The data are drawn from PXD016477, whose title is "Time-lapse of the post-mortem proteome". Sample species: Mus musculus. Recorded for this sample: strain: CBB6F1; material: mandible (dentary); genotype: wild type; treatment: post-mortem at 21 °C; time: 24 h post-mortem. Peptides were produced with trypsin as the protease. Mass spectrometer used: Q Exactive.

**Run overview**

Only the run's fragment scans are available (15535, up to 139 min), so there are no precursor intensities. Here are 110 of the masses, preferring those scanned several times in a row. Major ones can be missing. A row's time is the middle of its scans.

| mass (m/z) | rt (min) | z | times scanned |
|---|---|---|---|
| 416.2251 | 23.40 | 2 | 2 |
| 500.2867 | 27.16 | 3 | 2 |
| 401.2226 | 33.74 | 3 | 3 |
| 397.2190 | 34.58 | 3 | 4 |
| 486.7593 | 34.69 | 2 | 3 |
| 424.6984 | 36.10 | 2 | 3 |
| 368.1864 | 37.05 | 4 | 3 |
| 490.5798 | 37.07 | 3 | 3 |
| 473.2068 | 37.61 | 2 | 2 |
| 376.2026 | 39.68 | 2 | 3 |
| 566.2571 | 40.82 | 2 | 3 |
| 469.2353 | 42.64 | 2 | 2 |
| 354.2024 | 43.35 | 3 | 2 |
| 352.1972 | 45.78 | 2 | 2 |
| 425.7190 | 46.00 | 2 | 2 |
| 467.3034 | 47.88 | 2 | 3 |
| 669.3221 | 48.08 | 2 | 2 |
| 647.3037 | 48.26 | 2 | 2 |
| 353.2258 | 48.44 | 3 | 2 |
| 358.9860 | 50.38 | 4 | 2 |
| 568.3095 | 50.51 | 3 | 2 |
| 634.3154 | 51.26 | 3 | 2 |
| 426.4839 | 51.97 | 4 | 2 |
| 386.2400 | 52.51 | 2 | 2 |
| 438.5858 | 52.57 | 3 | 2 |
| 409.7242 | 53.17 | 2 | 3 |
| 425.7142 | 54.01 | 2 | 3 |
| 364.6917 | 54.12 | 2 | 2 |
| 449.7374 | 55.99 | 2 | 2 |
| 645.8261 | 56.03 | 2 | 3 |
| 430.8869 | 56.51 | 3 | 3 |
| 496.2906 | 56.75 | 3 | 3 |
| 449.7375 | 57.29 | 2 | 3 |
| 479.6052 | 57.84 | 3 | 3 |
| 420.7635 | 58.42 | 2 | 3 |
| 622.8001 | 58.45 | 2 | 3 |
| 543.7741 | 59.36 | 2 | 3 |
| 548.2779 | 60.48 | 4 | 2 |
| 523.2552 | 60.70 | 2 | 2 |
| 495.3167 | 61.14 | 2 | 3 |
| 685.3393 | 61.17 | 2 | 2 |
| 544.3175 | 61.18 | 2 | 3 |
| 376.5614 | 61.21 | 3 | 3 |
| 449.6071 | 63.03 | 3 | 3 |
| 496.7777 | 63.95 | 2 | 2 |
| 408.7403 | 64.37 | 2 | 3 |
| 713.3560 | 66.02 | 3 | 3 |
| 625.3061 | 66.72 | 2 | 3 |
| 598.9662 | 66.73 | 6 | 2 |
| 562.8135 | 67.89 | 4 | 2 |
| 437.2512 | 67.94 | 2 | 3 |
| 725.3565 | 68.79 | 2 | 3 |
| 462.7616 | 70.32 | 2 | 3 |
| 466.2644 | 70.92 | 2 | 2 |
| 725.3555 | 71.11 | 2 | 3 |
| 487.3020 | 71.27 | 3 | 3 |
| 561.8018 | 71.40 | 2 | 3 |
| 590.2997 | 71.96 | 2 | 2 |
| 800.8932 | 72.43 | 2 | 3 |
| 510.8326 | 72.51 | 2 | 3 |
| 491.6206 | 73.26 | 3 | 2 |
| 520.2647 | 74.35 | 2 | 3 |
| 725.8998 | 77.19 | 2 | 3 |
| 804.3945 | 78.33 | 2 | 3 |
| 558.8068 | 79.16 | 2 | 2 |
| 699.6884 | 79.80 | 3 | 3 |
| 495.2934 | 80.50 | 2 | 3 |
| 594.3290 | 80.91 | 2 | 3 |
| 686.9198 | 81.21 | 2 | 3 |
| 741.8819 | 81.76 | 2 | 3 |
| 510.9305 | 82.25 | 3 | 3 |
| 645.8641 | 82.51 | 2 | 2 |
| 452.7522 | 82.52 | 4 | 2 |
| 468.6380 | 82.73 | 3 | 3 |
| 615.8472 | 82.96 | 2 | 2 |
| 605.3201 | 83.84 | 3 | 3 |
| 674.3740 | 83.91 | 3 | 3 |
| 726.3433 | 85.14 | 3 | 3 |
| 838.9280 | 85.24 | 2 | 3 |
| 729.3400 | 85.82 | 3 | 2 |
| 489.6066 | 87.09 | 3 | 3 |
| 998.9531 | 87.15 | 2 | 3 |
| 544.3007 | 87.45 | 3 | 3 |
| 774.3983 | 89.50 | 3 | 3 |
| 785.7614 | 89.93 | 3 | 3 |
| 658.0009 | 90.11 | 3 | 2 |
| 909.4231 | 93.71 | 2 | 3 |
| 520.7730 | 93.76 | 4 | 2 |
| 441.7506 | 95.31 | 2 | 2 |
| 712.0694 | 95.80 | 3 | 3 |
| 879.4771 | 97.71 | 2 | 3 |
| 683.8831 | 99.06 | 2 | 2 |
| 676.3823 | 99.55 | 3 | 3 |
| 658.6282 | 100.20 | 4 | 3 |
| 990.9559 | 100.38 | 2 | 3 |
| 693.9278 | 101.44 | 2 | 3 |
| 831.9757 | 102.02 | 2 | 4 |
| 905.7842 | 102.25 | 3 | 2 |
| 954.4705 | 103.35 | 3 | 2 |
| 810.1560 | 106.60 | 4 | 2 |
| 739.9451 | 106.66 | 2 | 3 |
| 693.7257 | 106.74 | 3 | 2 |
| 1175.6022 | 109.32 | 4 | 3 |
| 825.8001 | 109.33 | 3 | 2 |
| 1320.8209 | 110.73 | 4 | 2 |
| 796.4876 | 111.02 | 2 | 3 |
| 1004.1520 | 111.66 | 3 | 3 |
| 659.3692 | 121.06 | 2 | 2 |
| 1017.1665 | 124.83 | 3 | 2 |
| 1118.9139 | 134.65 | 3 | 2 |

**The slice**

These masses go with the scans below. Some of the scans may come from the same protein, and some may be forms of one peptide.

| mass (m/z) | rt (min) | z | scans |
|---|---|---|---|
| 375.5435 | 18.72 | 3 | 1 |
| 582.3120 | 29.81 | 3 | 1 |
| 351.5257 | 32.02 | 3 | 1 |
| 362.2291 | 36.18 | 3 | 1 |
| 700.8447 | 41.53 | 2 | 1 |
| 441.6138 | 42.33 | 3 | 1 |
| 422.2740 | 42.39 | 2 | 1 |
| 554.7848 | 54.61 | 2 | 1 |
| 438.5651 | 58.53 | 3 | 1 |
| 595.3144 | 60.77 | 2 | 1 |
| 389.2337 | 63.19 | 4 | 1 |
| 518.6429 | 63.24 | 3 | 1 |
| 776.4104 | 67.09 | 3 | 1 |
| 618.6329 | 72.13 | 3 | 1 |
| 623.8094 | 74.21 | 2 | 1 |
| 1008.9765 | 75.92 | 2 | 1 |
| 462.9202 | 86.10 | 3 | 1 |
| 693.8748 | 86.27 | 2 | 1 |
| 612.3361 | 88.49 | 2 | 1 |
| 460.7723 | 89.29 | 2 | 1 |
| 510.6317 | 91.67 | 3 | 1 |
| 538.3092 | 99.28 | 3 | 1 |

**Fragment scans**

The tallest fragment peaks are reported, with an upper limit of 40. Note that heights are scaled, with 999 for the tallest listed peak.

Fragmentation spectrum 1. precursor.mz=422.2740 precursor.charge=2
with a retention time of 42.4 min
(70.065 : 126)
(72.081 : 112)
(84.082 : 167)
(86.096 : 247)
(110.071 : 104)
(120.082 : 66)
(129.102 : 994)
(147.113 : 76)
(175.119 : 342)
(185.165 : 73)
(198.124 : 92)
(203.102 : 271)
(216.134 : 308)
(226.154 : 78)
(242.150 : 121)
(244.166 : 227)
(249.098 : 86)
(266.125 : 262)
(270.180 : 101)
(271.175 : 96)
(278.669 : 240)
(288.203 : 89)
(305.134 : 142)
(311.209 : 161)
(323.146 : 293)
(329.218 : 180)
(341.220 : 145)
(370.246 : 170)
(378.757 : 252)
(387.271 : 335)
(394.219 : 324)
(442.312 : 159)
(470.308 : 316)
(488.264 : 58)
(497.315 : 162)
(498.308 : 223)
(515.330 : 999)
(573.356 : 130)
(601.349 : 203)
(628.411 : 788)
Peak annotations:
175.12  y(1) +R
288.20  y(2) +L
387.27  y(3) +V
515.33  y(4) +Q
628.41  y(5) +L
378.76  y(6)++ +K
216.13  b(2) +SK
329.22  b(3) +L
271.18  y(2)-NH3
370.25  y(3)-NH3
498.31  y(4)-NH3
198.12  b(2)-H2O
311.21  b(3)-H2O
242.15  int(LQ)
341.22  int(LQV)
72.08  V immonium
84.08  K-NH3 immonium
86.10  L/I immonium
First choice: SKLQVLR
Assignment confidence: 0.99
From: Fibromodulin (Fmod, P50608)

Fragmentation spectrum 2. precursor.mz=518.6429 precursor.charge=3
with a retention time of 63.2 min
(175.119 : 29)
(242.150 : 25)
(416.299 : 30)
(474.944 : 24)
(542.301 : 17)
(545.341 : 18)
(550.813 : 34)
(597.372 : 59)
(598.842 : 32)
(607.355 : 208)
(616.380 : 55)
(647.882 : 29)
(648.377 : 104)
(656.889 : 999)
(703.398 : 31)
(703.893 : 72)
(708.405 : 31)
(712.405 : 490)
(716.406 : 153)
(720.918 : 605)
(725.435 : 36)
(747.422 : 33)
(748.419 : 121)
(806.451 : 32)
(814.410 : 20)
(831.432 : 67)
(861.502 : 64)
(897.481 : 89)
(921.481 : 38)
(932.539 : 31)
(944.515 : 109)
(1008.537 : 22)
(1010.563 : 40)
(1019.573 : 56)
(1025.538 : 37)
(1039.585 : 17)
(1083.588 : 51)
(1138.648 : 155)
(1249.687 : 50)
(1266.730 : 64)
Peak annotations:
175.12  y(1) +R
416.30  y(3) +IK
545.34  y(4) +E
716.41  y(6) +GN
831.43  y(7) +D
944.52  y(8) +L
550.81  y(9)++ +R
607.36  y(10)++ +L
656.89  y(11)++ +V
720.92  y(12)++ +Q
242.15  b(2) +LQ
814.41  y(7)-NH3
1083.59  y(9)-NH3
542.30  y(9)-NH3++
598.84  y(10)-NH3++
647.88  y(11)-H2O++
648.38  y(11)-NH3++
712.41  y(12)-NH3++
First choice: LQVLRLDGNEIKR
Assignment confidence: 0.99
From: Fibromodulin (Fmod, P50608)

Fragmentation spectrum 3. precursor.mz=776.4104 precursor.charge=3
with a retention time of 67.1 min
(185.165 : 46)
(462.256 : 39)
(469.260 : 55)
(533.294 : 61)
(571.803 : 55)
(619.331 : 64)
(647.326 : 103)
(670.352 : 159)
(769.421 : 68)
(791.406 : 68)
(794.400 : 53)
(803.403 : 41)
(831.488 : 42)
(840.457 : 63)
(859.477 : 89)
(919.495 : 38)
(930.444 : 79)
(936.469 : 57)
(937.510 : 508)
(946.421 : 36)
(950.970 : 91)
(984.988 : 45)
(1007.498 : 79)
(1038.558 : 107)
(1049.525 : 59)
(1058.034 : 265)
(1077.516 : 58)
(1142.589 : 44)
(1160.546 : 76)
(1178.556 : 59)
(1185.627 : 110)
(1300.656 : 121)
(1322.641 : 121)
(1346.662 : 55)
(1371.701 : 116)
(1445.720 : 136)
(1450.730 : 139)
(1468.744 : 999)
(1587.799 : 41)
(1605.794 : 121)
Peak annotations: none
First choice: no confident match

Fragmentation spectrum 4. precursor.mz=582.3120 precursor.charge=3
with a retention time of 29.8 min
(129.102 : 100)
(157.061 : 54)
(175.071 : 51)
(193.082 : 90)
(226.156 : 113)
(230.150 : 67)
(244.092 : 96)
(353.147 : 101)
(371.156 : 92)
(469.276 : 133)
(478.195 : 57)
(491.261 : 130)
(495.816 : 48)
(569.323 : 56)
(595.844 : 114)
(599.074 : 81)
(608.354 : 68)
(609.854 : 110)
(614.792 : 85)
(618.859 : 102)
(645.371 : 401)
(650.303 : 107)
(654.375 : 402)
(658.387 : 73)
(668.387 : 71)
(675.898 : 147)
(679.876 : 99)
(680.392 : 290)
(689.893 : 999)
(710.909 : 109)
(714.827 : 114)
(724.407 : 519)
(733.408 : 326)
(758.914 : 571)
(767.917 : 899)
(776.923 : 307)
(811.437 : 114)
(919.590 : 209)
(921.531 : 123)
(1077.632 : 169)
Peak annotations:
193.08  y(2) +SS
569.32  b(11)++
618.86  b(12)++ +V
654.38  b(13)++ +A
689.89  b(14)++ +A
733.41  b(15)++ +S
776.92  b(16)++ +S
175.07  y(2)-H2O
371.16  b(4)-H2O
609.85  b(12)-H2O++
645.37  b(13)-H2O++
724.41  b(15)-H2O++
767.92  b(16)-H2O++
811.44  b(17)-H2O++
226.16  int(PK)
First choice: EGTTPKPKRAAVAASSSS
Assignment confidence: 0.90
From: Large ribosomal subunit protein eL37 (Rpl37, Q9D823)

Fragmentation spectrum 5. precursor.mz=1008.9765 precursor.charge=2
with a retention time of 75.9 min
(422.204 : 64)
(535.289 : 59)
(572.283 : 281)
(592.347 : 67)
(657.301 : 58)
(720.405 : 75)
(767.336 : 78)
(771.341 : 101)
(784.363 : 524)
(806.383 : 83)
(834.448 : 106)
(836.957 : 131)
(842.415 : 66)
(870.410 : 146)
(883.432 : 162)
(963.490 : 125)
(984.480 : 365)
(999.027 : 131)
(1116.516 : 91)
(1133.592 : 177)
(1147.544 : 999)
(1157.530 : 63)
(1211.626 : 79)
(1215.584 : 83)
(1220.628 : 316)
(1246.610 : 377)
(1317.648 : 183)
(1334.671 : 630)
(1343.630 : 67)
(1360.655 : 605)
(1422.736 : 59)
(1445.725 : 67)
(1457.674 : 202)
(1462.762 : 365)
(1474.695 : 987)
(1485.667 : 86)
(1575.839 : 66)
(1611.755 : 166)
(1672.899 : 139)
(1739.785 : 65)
Peak annotations:
572.28  y(4)
784.36  y(6) +PD
883.43  y(7) +V
984.48  y(8) +T
1147.54  y(9) +Y
1246.61  y(10) +V
1360.66  y(11) +N
1474.70  y(12) +N
1611.76  y(13) +H
806.38  y(13)++
657.30  b(5)
771.34  b(6) +N
870.41  b(7) +V
767.34  y(6)-NH3
1343.63  y(11)-NH3
1457.67  y(12)-NH3
1116.52  b(9)-H2O
1215.58  b(10)-H2O
842.42  a(7)
First choice: YLEHNNVYTVPDSYFR
Assignment confidence: 0.99
From: Fibromodulin (Fmod, P50608)

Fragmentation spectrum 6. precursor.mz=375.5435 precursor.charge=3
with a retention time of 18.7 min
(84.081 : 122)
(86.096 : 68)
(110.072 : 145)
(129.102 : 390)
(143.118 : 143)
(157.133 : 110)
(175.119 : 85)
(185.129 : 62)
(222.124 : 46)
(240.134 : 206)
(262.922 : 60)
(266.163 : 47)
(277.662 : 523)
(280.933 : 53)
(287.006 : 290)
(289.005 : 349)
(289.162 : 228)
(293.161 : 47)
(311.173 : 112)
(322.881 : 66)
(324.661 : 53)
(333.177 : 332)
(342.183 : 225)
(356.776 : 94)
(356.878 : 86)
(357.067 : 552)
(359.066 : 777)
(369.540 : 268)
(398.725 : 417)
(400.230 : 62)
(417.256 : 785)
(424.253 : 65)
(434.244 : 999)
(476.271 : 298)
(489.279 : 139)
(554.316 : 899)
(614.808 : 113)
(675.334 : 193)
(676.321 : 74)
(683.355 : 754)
Peak annotations:
175.12  y(1) +R
289.16  y(2) +N
417.26  y(3) +K
554.32  y(4) +H
277.66  y(4)++
683.36  y(5) +E
342.18  y(5)++
398.73  y(6)++ +L
434.24  y(7)++ +A
400.23  y(3)-NH3
333.18  y(5)-H2O++
240.13  b(2)-H2O
311.17  b(3)-H2O
424.25  b(4)-H2O
369.54  precursor-H2O+++
157.13  int(AL-CO)
185.13  int(AL)
266.16  int(HK)
84.08  K-NH3 immonium
86.10  L/I immonium
110.07  H immonium
First choice: EKALEHKNR
Assignment confidence: 0.99
From: Eukaryotic translation initiation factor 3 subunit A (Eif3a, P23116)

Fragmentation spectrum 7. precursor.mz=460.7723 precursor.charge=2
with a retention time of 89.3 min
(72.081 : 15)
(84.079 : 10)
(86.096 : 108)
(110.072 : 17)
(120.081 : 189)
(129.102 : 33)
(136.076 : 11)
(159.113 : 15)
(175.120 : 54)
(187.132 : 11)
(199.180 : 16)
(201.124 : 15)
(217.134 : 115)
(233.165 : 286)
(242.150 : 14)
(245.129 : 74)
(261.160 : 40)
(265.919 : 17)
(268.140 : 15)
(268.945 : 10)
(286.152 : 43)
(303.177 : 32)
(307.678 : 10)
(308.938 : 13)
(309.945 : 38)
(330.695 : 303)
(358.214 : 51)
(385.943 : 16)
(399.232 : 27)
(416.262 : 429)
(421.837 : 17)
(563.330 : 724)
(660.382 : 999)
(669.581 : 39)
Peak annotations:
175.12  y(1) +R
303.18  y(2) +Q
416.26  y(3) +L
563.33  y(4) +F
660.38  y(5) +P
330.70  y(5)++
261.16  b(2) +FL
358.21  b(3) +P
286.15  y(2)-NH3
399.23  y(3)-NH3
233.17  a(2)
217.13  int(PF-CO)
242.15  int(LQ)
245.13  int(PF)
86.10  L/I immonium
120.08  F immonium
First choice: FLPFLQR
Assignment confidence: 0.99
From: Staphylococcal nuclease domain-containing protein 1 (Snd1, Q78PY7)

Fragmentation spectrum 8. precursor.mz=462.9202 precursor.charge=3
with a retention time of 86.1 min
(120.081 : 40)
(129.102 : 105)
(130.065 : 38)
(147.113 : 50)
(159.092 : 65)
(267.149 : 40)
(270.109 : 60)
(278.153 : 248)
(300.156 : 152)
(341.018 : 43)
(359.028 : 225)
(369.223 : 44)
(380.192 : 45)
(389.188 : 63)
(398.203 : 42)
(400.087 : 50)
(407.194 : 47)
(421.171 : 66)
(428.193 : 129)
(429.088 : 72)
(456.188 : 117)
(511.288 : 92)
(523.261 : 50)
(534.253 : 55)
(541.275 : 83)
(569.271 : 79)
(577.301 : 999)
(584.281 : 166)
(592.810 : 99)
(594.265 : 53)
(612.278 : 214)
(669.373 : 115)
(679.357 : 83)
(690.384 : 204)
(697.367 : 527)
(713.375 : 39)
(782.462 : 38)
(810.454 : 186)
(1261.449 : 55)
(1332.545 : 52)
Peak annotations:
147.11  y(1) +K
278.15  y(2) +M
407.19  y(3) +E
577.30  y(5) +LG
690.38  y(6) +I
511.29  b(5)
697.37  b(6) +W
810.45  b(7) +I
129.10  y(1)-H2O
389.19  y(3)-H2O
679.36  b(6)-H2O
669.37  a(6)
270.11  int(GPD)
300.16  int(LGE)
398.20  int(KGPD)
456.19  int(GPDW)
159.09  W immonium
First choice: LKGPDWILGEMK
Assignment confidence: 0.99
From: NADH dehydrogenase [ubiquinone] flavoprotein 1, mitochondrial (Ndufv1, Q91YT0)

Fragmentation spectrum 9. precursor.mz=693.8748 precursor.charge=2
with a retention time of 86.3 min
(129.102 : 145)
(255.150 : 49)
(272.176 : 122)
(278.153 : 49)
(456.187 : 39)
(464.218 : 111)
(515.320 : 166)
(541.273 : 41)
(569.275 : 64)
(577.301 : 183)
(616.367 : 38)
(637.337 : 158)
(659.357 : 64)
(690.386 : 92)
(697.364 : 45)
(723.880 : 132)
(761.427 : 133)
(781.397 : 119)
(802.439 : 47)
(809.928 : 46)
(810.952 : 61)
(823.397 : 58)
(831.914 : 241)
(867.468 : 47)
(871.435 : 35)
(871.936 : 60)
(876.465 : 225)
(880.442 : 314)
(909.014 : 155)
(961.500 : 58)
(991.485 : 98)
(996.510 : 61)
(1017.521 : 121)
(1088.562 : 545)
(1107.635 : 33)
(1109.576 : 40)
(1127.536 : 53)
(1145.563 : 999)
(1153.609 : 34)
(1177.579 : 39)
Same neutral mass as scan 8, at another charge and at about the same time. The peaks in common include that scan's b(6), y(2), y(5) and y(6).
Peak annotations:
278.15  y(2) +MK
464.22  y(4) +GE
577.30  y(5) +L
690.39  y(6) +I
876.47  y(7) +W
991.49  y(8) +D
1145.56  y(10) +GP
637.34  y(11)++ +K
697.36  b(6)
129.10  y(1)-H2O
456.19  int(GPDW)
First choice: LKGPDWILGEMK
Assignment confidence: 0.99
From: NADH dehydrogenase [ubiquinone] flavoprotein 1, mitochondrial (Ndufv1, Q91YT0)

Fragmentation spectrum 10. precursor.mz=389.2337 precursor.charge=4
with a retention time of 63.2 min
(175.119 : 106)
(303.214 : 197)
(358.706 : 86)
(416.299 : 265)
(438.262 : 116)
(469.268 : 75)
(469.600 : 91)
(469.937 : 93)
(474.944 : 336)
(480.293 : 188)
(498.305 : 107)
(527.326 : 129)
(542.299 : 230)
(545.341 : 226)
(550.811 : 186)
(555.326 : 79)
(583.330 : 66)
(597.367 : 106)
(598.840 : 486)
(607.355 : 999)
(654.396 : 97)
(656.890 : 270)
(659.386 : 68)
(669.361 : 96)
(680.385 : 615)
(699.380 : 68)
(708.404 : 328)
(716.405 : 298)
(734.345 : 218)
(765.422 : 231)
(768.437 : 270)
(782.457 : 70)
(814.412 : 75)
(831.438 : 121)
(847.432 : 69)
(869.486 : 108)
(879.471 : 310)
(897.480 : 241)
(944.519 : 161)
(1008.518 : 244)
Same neutral mass as scan 2, at another charge and at about the same time. The peaks in common include that scan's y(3), y(4), y(6), y(7), y(8), y(9)++, y(10)++ and y(11)++.
Peak annotations:
175.12  y(1) +R
303.21  y(2) +K
416.30  y(3) +I
545.34  y(4) +E
659.39  y(5) +N
716.41  y(6) +G
358.71  y(6)++
831.44  y(7) +D
944.52  y(8) +L
550.81  y(9)++ +R
607.36  y(10)++ +L
656.89  y(11)++ +V
438.26  y(11)+++
527.33  y(4)-H2O
699.38  y(6)-NH3
814.41  y(7)-NH3
542.30  y(9)-NH3++
598.84  y(10)-NH3++
498.31  int(LRLD)
First choice: LQVLRLDGNEIKR
Assignment confidence: 0.99
From: Fibromodulin (Fmod, P50608)

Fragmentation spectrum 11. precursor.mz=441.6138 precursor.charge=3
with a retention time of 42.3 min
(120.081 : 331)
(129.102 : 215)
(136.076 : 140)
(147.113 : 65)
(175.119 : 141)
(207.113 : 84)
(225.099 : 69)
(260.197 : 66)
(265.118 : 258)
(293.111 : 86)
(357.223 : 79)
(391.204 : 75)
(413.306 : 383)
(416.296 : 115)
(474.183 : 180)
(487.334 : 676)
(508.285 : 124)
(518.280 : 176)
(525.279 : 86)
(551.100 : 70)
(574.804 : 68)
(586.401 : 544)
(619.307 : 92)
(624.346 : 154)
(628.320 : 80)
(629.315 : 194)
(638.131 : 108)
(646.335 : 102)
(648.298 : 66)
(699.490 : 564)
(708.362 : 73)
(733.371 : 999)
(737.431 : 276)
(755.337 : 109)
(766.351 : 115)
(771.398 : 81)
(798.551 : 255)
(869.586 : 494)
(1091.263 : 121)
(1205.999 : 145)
Peak annotations:
175.12  y(1) +R
416.30  y(3) +LK
487.33  y(4) +A
586.40  y(5) +V
699.49  y(6) +L
798.55  y(7) +V
869.59  y(8) +A
525.28  b(5)
624.35  b(6) +V
737.43  b(7) +L
First choice: SKTHAVLVALKR
Assignment confidence: 0.99
From: Proteasome subunit alpha type-1 (Psma1, Q9R1P4)

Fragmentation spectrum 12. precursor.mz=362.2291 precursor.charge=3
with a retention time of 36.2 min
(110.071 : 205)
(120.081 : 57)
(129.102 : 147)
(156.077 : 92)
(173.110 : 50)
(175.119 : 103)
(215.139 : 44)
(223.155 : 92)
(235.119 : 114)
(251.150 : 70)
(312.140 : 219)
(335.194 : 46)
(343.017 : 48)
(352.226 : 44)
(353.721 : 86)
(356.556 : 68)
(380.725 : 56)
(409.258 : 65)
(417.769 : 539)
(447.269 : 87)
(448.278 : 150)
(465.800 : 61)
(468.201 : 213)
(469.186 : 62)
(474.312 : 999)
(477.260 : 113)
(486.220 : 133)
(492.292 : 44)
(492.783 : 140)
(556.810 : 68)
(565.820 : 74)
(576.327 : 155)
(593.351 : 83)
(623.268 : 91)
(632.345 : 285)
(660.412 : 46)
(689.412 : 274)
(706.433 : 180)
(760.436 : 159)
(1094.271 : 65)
Peak annotations:
175.12  y(1) +R
593.35  y(4) +VYR
706.43  y(5) +I
353.72  y(5)++
417.77  y(6)++ +K
474.31  y(7)++ +L
251.15  b(2) +HL
477.26  y(3)-NH3
576.33  y(4)-NH3
689.41  y(5)-NH3
409.26  y(6)-NH3++
465.80  y(7)-NH3++
447.27  b(7)-NH3++
223.16  a(2)
356.56  precursor-NH3+++
110.07  H immonium
First choice: HLKIVYRR
Assignment confidence: 0.99
From: Large ribosomal subunit protein eL37 (Rpl37, Q9D823)

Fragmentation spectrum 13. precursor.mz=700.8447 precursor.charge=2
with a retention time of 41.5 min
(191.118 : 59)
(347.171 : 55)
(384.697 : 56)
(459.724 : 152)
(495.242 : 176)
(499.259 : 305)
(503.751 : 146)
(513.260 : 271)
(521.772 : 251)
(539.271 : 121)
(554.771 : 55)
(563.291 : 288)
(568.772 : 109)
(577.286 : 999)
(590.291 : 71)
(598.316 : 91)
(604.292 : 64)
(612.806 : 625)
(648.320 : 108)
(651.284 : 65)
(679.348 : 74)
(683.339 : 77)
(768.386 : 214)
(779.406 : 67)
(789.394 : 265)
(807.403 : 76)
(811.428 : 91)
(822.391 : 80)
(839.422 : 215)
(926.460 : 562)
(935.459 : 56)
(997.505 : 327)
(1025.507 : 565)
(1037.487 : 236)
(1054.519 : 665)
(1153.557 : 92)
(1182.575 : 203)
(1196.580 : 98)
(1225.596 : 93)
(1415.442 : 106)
Peak annotations:
789.39  y(7)
926.46  y(8) +H
1054.52  y(9) +Q
1182.58  y(10) +Q
347.17  b(3) +FAQ
768.39  b(6) +QHR
384.70  b(6)++
839.42  b(7) +A
1025.51  b(8) +W
513.26  b(8)++
1153.56  b(9) +Q
577.29  b(9)++
612.81  b(10)++ +A
648.32  b(11)++ +A
1037.49  y(9)-NH3
822.39  b(7)-NH3
568.77  b(9)-NH3++
604.29  b(10)-NH3++
191.12  a(2)
811.43  a(7)
997.51  a(8)
First choice: FAQQHRAWQAAS
Assignment confidence: 0.99
From: NADH dehydrogenase [ubiquinone] flavoprotein 1, mitochondrial (Ndufv1, Q91YT0)

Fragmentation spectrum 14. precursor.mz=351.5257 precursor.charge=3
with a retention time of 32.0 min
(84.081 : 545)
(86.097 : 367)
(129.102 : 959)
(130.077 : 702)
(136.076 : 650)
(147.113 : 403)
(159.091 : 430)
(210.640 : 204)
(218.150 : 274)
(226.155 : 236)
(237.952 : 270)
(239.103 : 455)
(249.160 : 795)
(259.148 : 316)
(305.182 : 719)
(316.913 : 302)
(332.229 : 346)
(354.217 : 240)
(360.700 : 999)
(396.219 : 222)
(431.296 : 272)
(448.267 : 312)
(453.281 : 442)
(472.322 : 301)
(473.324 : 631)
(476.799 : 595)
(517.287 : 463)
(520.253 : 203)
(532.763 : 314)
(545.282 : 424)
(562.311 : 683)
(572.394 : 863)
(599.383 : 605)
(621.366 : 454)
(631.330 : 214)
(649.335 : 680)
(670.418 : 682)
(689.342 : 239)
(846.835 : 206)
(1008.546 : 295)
Peak annotations:
147.11  y(1) +K
218.15  y(2) +A
305.18  y(3) +S
448.27  b(3) +RKY
562.31  b(4) +N
129.10  y(1)-H2O
545.28  b(4)-NH3
84.08  K-NH3 immonium
136.08  Y immonium
159.09  W immonium
First choice: RKYNWSAK
Assignment confidence: 0.99
From: Large ribosomal subunit protein eL37 (Rpl37, Q9D823)

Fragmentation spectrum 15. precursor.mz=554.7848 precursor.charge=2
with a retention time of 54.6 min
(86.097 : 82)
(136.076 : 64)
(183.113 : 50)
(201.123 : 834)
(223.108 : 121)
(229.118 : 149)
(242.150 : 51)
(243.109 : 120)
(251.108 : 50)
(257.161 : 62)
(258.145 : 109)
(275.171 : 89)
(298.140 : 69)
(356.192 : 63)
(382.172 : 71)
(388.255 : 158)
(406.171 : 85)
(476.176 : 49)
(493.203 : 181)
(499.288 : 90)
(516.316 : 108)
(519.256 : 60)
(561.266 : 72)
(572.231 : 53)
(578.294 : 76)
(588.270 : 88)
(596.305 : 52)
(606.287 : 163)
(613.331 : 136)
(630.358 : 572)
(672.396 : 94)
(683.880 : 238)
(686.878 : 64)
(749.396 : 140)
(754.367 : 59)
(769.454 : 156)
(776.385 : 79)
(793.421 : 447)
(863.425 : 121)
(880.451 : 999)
Peak annotations:
275.17  y(2) +QK
388.26  y(3) +L
516.32  y(4) +Q
630.36  y(5) +N
793.42  y(6) +Y
880.45  y(7) +S
229.12  b(2) +DL
257.16  y(2)-H2O
258.15  y(2)-NH3
499.29  y(4)-NH3
613.33  y(5)-NH3
863.43  y(7)-NH3
298.14  b(3)-H2O
201.12  a(2)
242.15  int(QL)
243.11  int(NQ)
356.19  int(NQL)
406.17  int(YNQ)
493.20  int(SYNQ)
519.26  int(YNQL)
86.10  L/I immonium
136.08  Y immonium
First choice: DLSYNQLQK
Assignment confidence: 0.99
From: Fibromodulin (Fmod, P50608)

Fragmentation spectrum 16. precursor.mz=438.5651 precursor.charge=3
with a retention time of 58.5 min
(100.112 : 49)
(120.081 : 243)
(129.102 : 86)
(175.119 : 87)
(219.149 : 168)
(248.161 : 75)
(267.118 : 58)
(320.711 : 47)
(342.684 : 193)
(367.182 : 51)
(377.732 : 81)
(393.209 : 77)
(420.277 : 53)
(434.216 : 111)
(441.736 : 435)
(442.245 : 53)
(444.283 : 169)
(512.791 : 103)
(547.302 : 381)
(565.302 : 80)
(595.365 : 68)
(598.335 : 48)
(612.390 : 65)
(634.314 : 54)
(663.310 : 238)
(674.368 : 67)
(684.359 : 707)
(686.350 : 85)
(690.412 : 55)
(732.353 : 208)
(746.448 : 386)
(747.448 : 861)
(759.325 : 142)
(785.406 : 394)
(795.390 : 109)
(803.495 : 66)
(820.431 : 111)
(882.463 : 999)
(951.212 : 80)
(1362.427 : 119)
Peak annotations:
175.12  y(1) +R
434.22  y(3) +QM
547.30  y(4) +L
684.36  y(5) +H
342.68  y(5)++
785.41  y(6) +T
393.21  y(6)++
882.46  y(7) +P
441.74  y(7)++
219.15  a(2)
120.08  F immonium
First choice: FVANPTHLQMR
Assignment confidence: 0.99
From: Prolyl 3-hydroxylase 3 (P3h3, Q8CG70)

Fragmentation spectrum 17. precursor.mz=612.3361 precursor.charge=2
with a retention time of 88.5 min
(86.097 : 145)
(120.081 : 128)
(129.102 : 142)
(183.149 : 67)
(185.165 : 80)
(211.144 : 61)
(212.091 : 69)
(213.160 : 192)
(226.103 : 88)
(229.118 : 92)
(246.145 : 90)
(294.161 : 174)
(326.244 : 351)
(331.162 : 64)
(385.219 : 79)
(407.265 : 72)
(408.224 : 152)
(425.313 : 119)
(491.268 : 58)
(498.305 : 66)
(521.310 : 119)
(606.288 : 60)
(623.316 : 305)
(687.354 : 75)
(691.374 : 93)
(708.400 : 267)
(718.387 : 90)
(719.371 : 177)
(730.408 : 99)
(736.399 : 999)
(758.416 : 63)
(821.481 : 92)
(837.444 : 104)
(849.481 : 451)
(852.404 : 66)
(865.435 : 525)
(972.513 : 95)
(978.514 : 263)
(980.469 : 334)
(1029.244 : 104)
Peak annotations:
246.15  y(2) +NL
211.14  b(2) +IP
407.27  b(4) +PV
521.31  b(5) +N
736.40  b(7) +TN
849.48  b(8) +L
978.51  b(9) +E
229.12  y(2)-NH3
718.39  b(7)-H2O
719.37  b(7)-NH3
183.15  a(2)
708.40  a(7)
408.22  int(PPVN)
623.32  int(PPVNTN)
86.10  L/I immonium
First choice: IPPVNTNLENL
Assignment confidence: 0.99
From: Fibromodulin (Fmod, P50608)

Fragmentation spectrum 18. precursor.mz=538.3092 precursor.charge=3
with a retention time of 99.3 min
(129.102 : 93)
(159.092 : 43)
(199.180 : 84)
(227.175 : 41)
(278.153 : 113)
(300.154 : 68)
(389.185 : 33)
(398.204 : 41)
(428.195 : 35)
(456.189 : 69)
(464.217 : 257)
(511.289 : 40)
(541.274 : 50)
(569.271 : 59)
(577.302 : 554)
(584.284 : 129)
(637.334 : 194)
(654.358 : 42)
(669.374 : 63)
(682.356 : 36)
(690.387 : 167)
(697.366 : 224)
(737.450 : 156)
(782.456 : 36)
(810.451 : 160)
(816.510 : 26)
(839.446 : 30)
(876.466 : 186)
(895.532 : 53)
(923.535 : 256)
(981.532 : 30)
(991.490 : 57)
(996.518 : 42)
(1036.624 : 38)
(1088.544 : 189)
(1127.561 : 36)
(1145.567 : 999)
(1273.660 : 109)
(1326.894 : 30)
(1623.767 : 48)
Against scan 8, the neutral mass is about 226.17 Da heavier. Recurring here: scan 8's y(2), y(5) and y(6). Shifted by that mass: that scan's b(5) to 737.45 (b(7) here), b(6) to 923.54 (b(8) here), b(7) to 1036.62 (b(9) here).
Peak annotations:
278.15  y(2) +MK
464.22  y(4) +GE
577.30  y(5) +L
690.39  y(6) +I
876.47  y(7) +W
991.49  y(8) +D
1088.54  y(9) +P
1145.57  y(10) +G
1273.66  y(11) +K
637.33  y(11)++
227.18  b(2) +IL
737.45  b(7)
923.54  b(8) +W
1036.62  b(9) +I
129.10  y(1)-H2O
389.19  y(3)-H2O
1127.56  y(10)-H2O
199.18  a(2)
300.15  int(LGE)
398.20  int(KGPD)
456.19  int(GPDW)
682.36  int(PDWILG)
159.09  W immonium
First choice: ILLKGPDWILGEMK
Assignment confidence: 0.99
From: NADH dehydrogenase [ubiquinone] flavoprotein 1, mitochondrial (Ndufv1, Q91YT0)

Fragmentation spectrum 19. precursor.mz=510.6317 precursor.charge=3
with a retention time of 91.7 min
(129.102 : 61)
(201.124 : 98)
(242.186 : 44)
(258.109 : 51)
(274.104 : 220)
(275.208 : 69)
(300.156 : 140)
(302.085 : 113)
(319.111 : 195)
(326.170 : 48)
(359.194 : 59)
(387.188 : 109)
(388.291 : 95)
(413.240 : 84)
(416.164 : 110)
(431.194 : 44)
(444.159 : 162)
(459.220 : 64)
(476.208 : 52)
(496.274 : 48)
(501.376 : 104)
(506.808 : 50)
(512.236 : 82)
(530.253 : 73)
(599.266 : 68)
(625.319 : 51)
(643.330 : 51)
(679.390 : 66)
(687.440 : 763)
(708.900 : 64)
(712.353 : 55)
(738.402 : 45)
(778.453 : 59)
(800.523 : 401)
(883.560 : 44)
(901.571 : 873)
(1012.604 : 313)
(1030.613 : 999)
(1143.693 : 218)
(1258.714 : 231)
Peak annotations:
275.21  y(2) +KK
388.29  y(3) +L
501.38  y(4) +I
687.44  y(6) +GE
800.52  y(7) +I
901.57  y(8) +T
1030.61  y(9) +E
1143.69  y(10) +I
1258.71  y(11) +D
708.90  y(13)++ +SA
201.12  b(2) +IS
387.19  b(4) +AD
129.10  y(1)-H2O
883.56  y(8)-H2O
1012.60  y(9)-H2O
506.81  y(9)-H2O++
712.35  b(7)-H2O
359.19  a(4)
242.19  int(LK)
274.10  int(SAD)
300.16  int(ADI)
413.24  int(IGEI)
First choice: ISADIETIGEILKK
Assignment confidence: 0.99
From: Heterogeneous nuclear ribonucleoprotein K (Hnrnpk, P61979)

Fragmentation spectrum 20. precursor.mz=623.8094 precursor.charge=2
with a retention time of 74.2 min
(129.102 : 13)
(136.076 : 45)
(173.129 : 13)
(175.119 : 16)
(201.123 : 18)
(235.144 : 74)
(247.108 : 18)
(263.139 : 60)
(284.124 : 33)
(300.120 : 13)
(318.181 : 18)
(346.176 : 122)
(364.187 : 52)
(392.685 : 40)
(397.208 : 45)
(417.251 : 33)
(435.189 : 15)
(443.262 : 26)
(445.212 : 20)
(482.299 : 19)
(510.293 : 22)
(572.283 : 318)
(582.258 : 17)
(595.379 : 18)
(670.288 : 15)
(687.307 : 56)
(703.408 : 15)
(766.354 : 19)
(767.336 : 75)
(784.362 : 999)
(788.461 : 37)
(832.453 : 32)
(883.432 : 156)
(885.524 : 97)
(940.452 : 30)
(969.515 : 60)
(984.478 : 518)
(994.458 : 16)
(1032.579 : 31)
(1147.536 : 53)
Compared with scan 5, this peptide measures about 770.33 Da lighter. The peaks in common include that scan's y(4), y(6), y(7), y(8) and y(9).
Peak annotations:
175.12  y(1) +R
572.28  y(4) +SYF
687.31  y(5) +D
784.36  y(6) +P
392.69  y(6)++
883.43  y(7) +V
984.48  y(8) +T
1147.54  y(9) +Y
263.14  b(2) +VY
364.19  b(3) +T
670.29  y(5)-NH3
766.35  y(6)-H2O
767.34  y(6)-NH3
346.18  b(3)-H2O
235.14  a(2)
173.13  int(TV-CO)
201.12  int(TV)
300.12  int(PDS)
136.08  Y immonium
First choice: VYTVPDSYFR
Assignment confidence: 0.99
From: Fibromodulin (Fmod, P50608)

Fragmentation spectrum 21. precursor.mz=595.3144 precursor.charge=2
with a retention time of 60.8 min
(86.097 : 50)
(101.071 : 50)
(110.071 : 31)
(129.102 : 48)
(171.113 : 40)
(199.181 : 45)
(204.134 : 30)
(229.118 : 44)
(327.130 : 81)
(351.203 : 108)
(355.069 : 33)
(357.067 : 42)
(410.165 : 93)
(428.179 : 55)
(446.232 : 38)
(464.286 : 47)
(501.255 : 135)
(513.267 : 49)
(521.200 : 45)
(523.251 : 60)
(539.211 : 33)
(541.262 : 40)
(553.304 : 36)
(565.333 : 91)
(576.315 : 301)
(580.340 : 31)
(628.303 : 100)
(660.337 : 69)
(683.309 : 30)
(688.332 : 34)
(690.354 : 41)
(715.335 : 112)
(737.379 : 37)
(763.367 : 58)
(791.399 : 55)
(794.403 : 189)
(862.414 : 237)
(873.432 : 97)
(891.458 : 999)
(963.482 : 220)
Peak annotations:
204.13  y(2) +GK
351.20  y(3) +F
464.29  y(4) +I
565.33  y(5) +T
737.38  y(7) +GD
794.40  y(8) +G
891.46  y(9) +P
446.23  y(9)++
171.11  b(2) +VA
129.10  y(1)-H2O
501.26  y(10)-H2O++
327.13  int(PGGD)
428.18  int(PGGDT)
541.26  int(PGGDTI)
86.10  L/I immonium
101.07  Q immonium
First choice: VAQPGGDTIFGK
Assignment confidence: 0.99
From: Adenosine 5'-monophosphoramidase HINT1 (Hint1, P70349)

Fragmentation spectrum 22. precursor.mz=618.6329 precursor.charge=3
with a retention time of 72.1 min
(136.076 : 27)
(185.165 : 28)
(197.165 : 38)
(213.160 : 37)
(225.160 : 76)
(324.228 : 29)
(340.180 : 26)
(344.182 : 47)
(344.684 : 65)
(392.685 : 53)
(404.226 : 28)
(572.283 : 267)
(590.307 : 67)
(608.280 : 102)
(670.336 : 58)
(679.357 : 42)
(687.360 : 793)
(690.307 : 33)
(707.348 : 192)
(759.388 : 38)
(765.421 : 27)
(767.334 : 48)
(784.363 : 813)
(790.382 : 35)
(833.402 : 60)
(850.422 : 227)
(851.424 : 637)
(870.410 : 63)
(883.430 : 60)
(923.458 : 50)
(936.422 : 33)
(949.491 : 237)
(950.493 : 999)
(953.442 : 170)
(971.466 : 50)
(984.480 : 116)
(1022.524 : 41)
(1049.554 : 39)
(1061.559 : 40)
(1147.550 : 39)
Compared with scan 5, the neutral mass is about 163.06 Da lighter. The peaks in common include scan 5's y(4), y(6), y(7), y(8) and y(9). Shifted by that mass: scan 5's b(6) to 608.28 (b(5) here), b(7) to 707.35 (b(6) here).
Peak annotations:
572.28  y(4)
784.36  y(6) +PD
392.69  y(6)++
883.43  y(7) +V
984.48  y(8) +T
1147.55  y(9) +Y
608.28  b(5)
707.35  b(6) +V
870.41  b(7) +Y
971.47  b(8) +T
767.33  y(6)-NH3
953.44  b(8)-H2O
679.36  a(6)
136.08  Y immonium
First choice: LEHNNVYTVPDSYFR
Assignment confidence: 0.90
From: Fibromodulin (Fmod, P50608)

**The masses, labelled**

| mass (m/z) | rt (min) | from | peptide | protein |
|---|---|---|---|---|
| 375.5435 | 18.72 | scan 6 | EKALEHKNR | Eif3a |
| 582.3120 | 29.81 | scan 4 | EGTTPKPKRAAVAASSSS | Rpl37 |
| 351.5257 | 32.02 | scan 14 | RKYNWSAK | Rpl37 |
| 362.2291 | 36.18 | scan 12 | HLKIVYRR | Rpl37 |
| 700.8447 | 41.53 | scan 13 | FAQQHRAWQAAS | Ndufv1 |
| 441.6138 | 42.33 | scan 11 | SKTHAVLVALKR | Psma1 |
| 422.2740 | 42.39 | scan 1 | SKLQVLR | Fmod |
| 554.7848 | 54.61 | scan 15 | DLSYNQLQK | Fmod |
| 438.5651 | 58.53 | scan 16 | FVANPTHLQMR | P3h3 |
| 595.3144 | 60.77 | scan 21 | VAQPGGDTIFGK | Hint1 |
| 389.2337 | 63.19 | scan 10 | LQVLRLDGNEIKR | Fmod |
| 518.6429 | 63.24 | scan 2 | LQVLRLDGNEIKR | Fmod |
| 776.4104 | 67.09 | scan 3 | no label | - |
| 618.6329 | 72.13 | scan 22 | LEHNNVYTVPDSYFR | Fmod |
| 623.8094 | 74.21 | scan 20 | VYTVPDSYFR | Fmod |
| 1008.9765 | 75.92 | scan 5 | YLEHNNVYTVPDSYFR | Fmod |
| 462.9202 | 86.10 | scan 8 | LKGPDWILGEMK | Ndufv1 |
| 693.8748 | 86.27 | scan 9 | LKGPDWILGEMK | Ndufv1 |
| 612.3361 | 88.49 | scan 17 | IPPVNTNLENL | Fmod |
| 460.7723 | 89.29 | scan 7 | FLPFLQR | Snd1 |
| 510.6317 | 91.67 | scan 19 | ISADIETIGEILKK | Hnrnpk |
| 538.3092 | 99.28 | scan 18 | ILLKGPDWILGEMK | Ndufv1 |

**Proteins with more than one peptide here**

- Scans 1, 2, 5, 10, 15, 17, 20 and 22: 7 peptides of Fibromodulin (Fmod, P50608). These scans cover residues 250-265, 299-318 and 343-357 of its 376 residues.
- Scans 4, 12 and 14: 3 peptides of Large ribosomal subunit protein eL37 (Rpl37, Q9D823). These scans cover residues 45-52, 66-73 and 80-97 of its 97 residues.
- Scans 8, 9, 13 and 18: 3 peptides of NADH dehydrogenase [ubiquinone] flavoprotein 1, mitochondrial (Ndufv1, Q91YT0). These scans cover residues 68-81 and 453-464 of its 464 residues.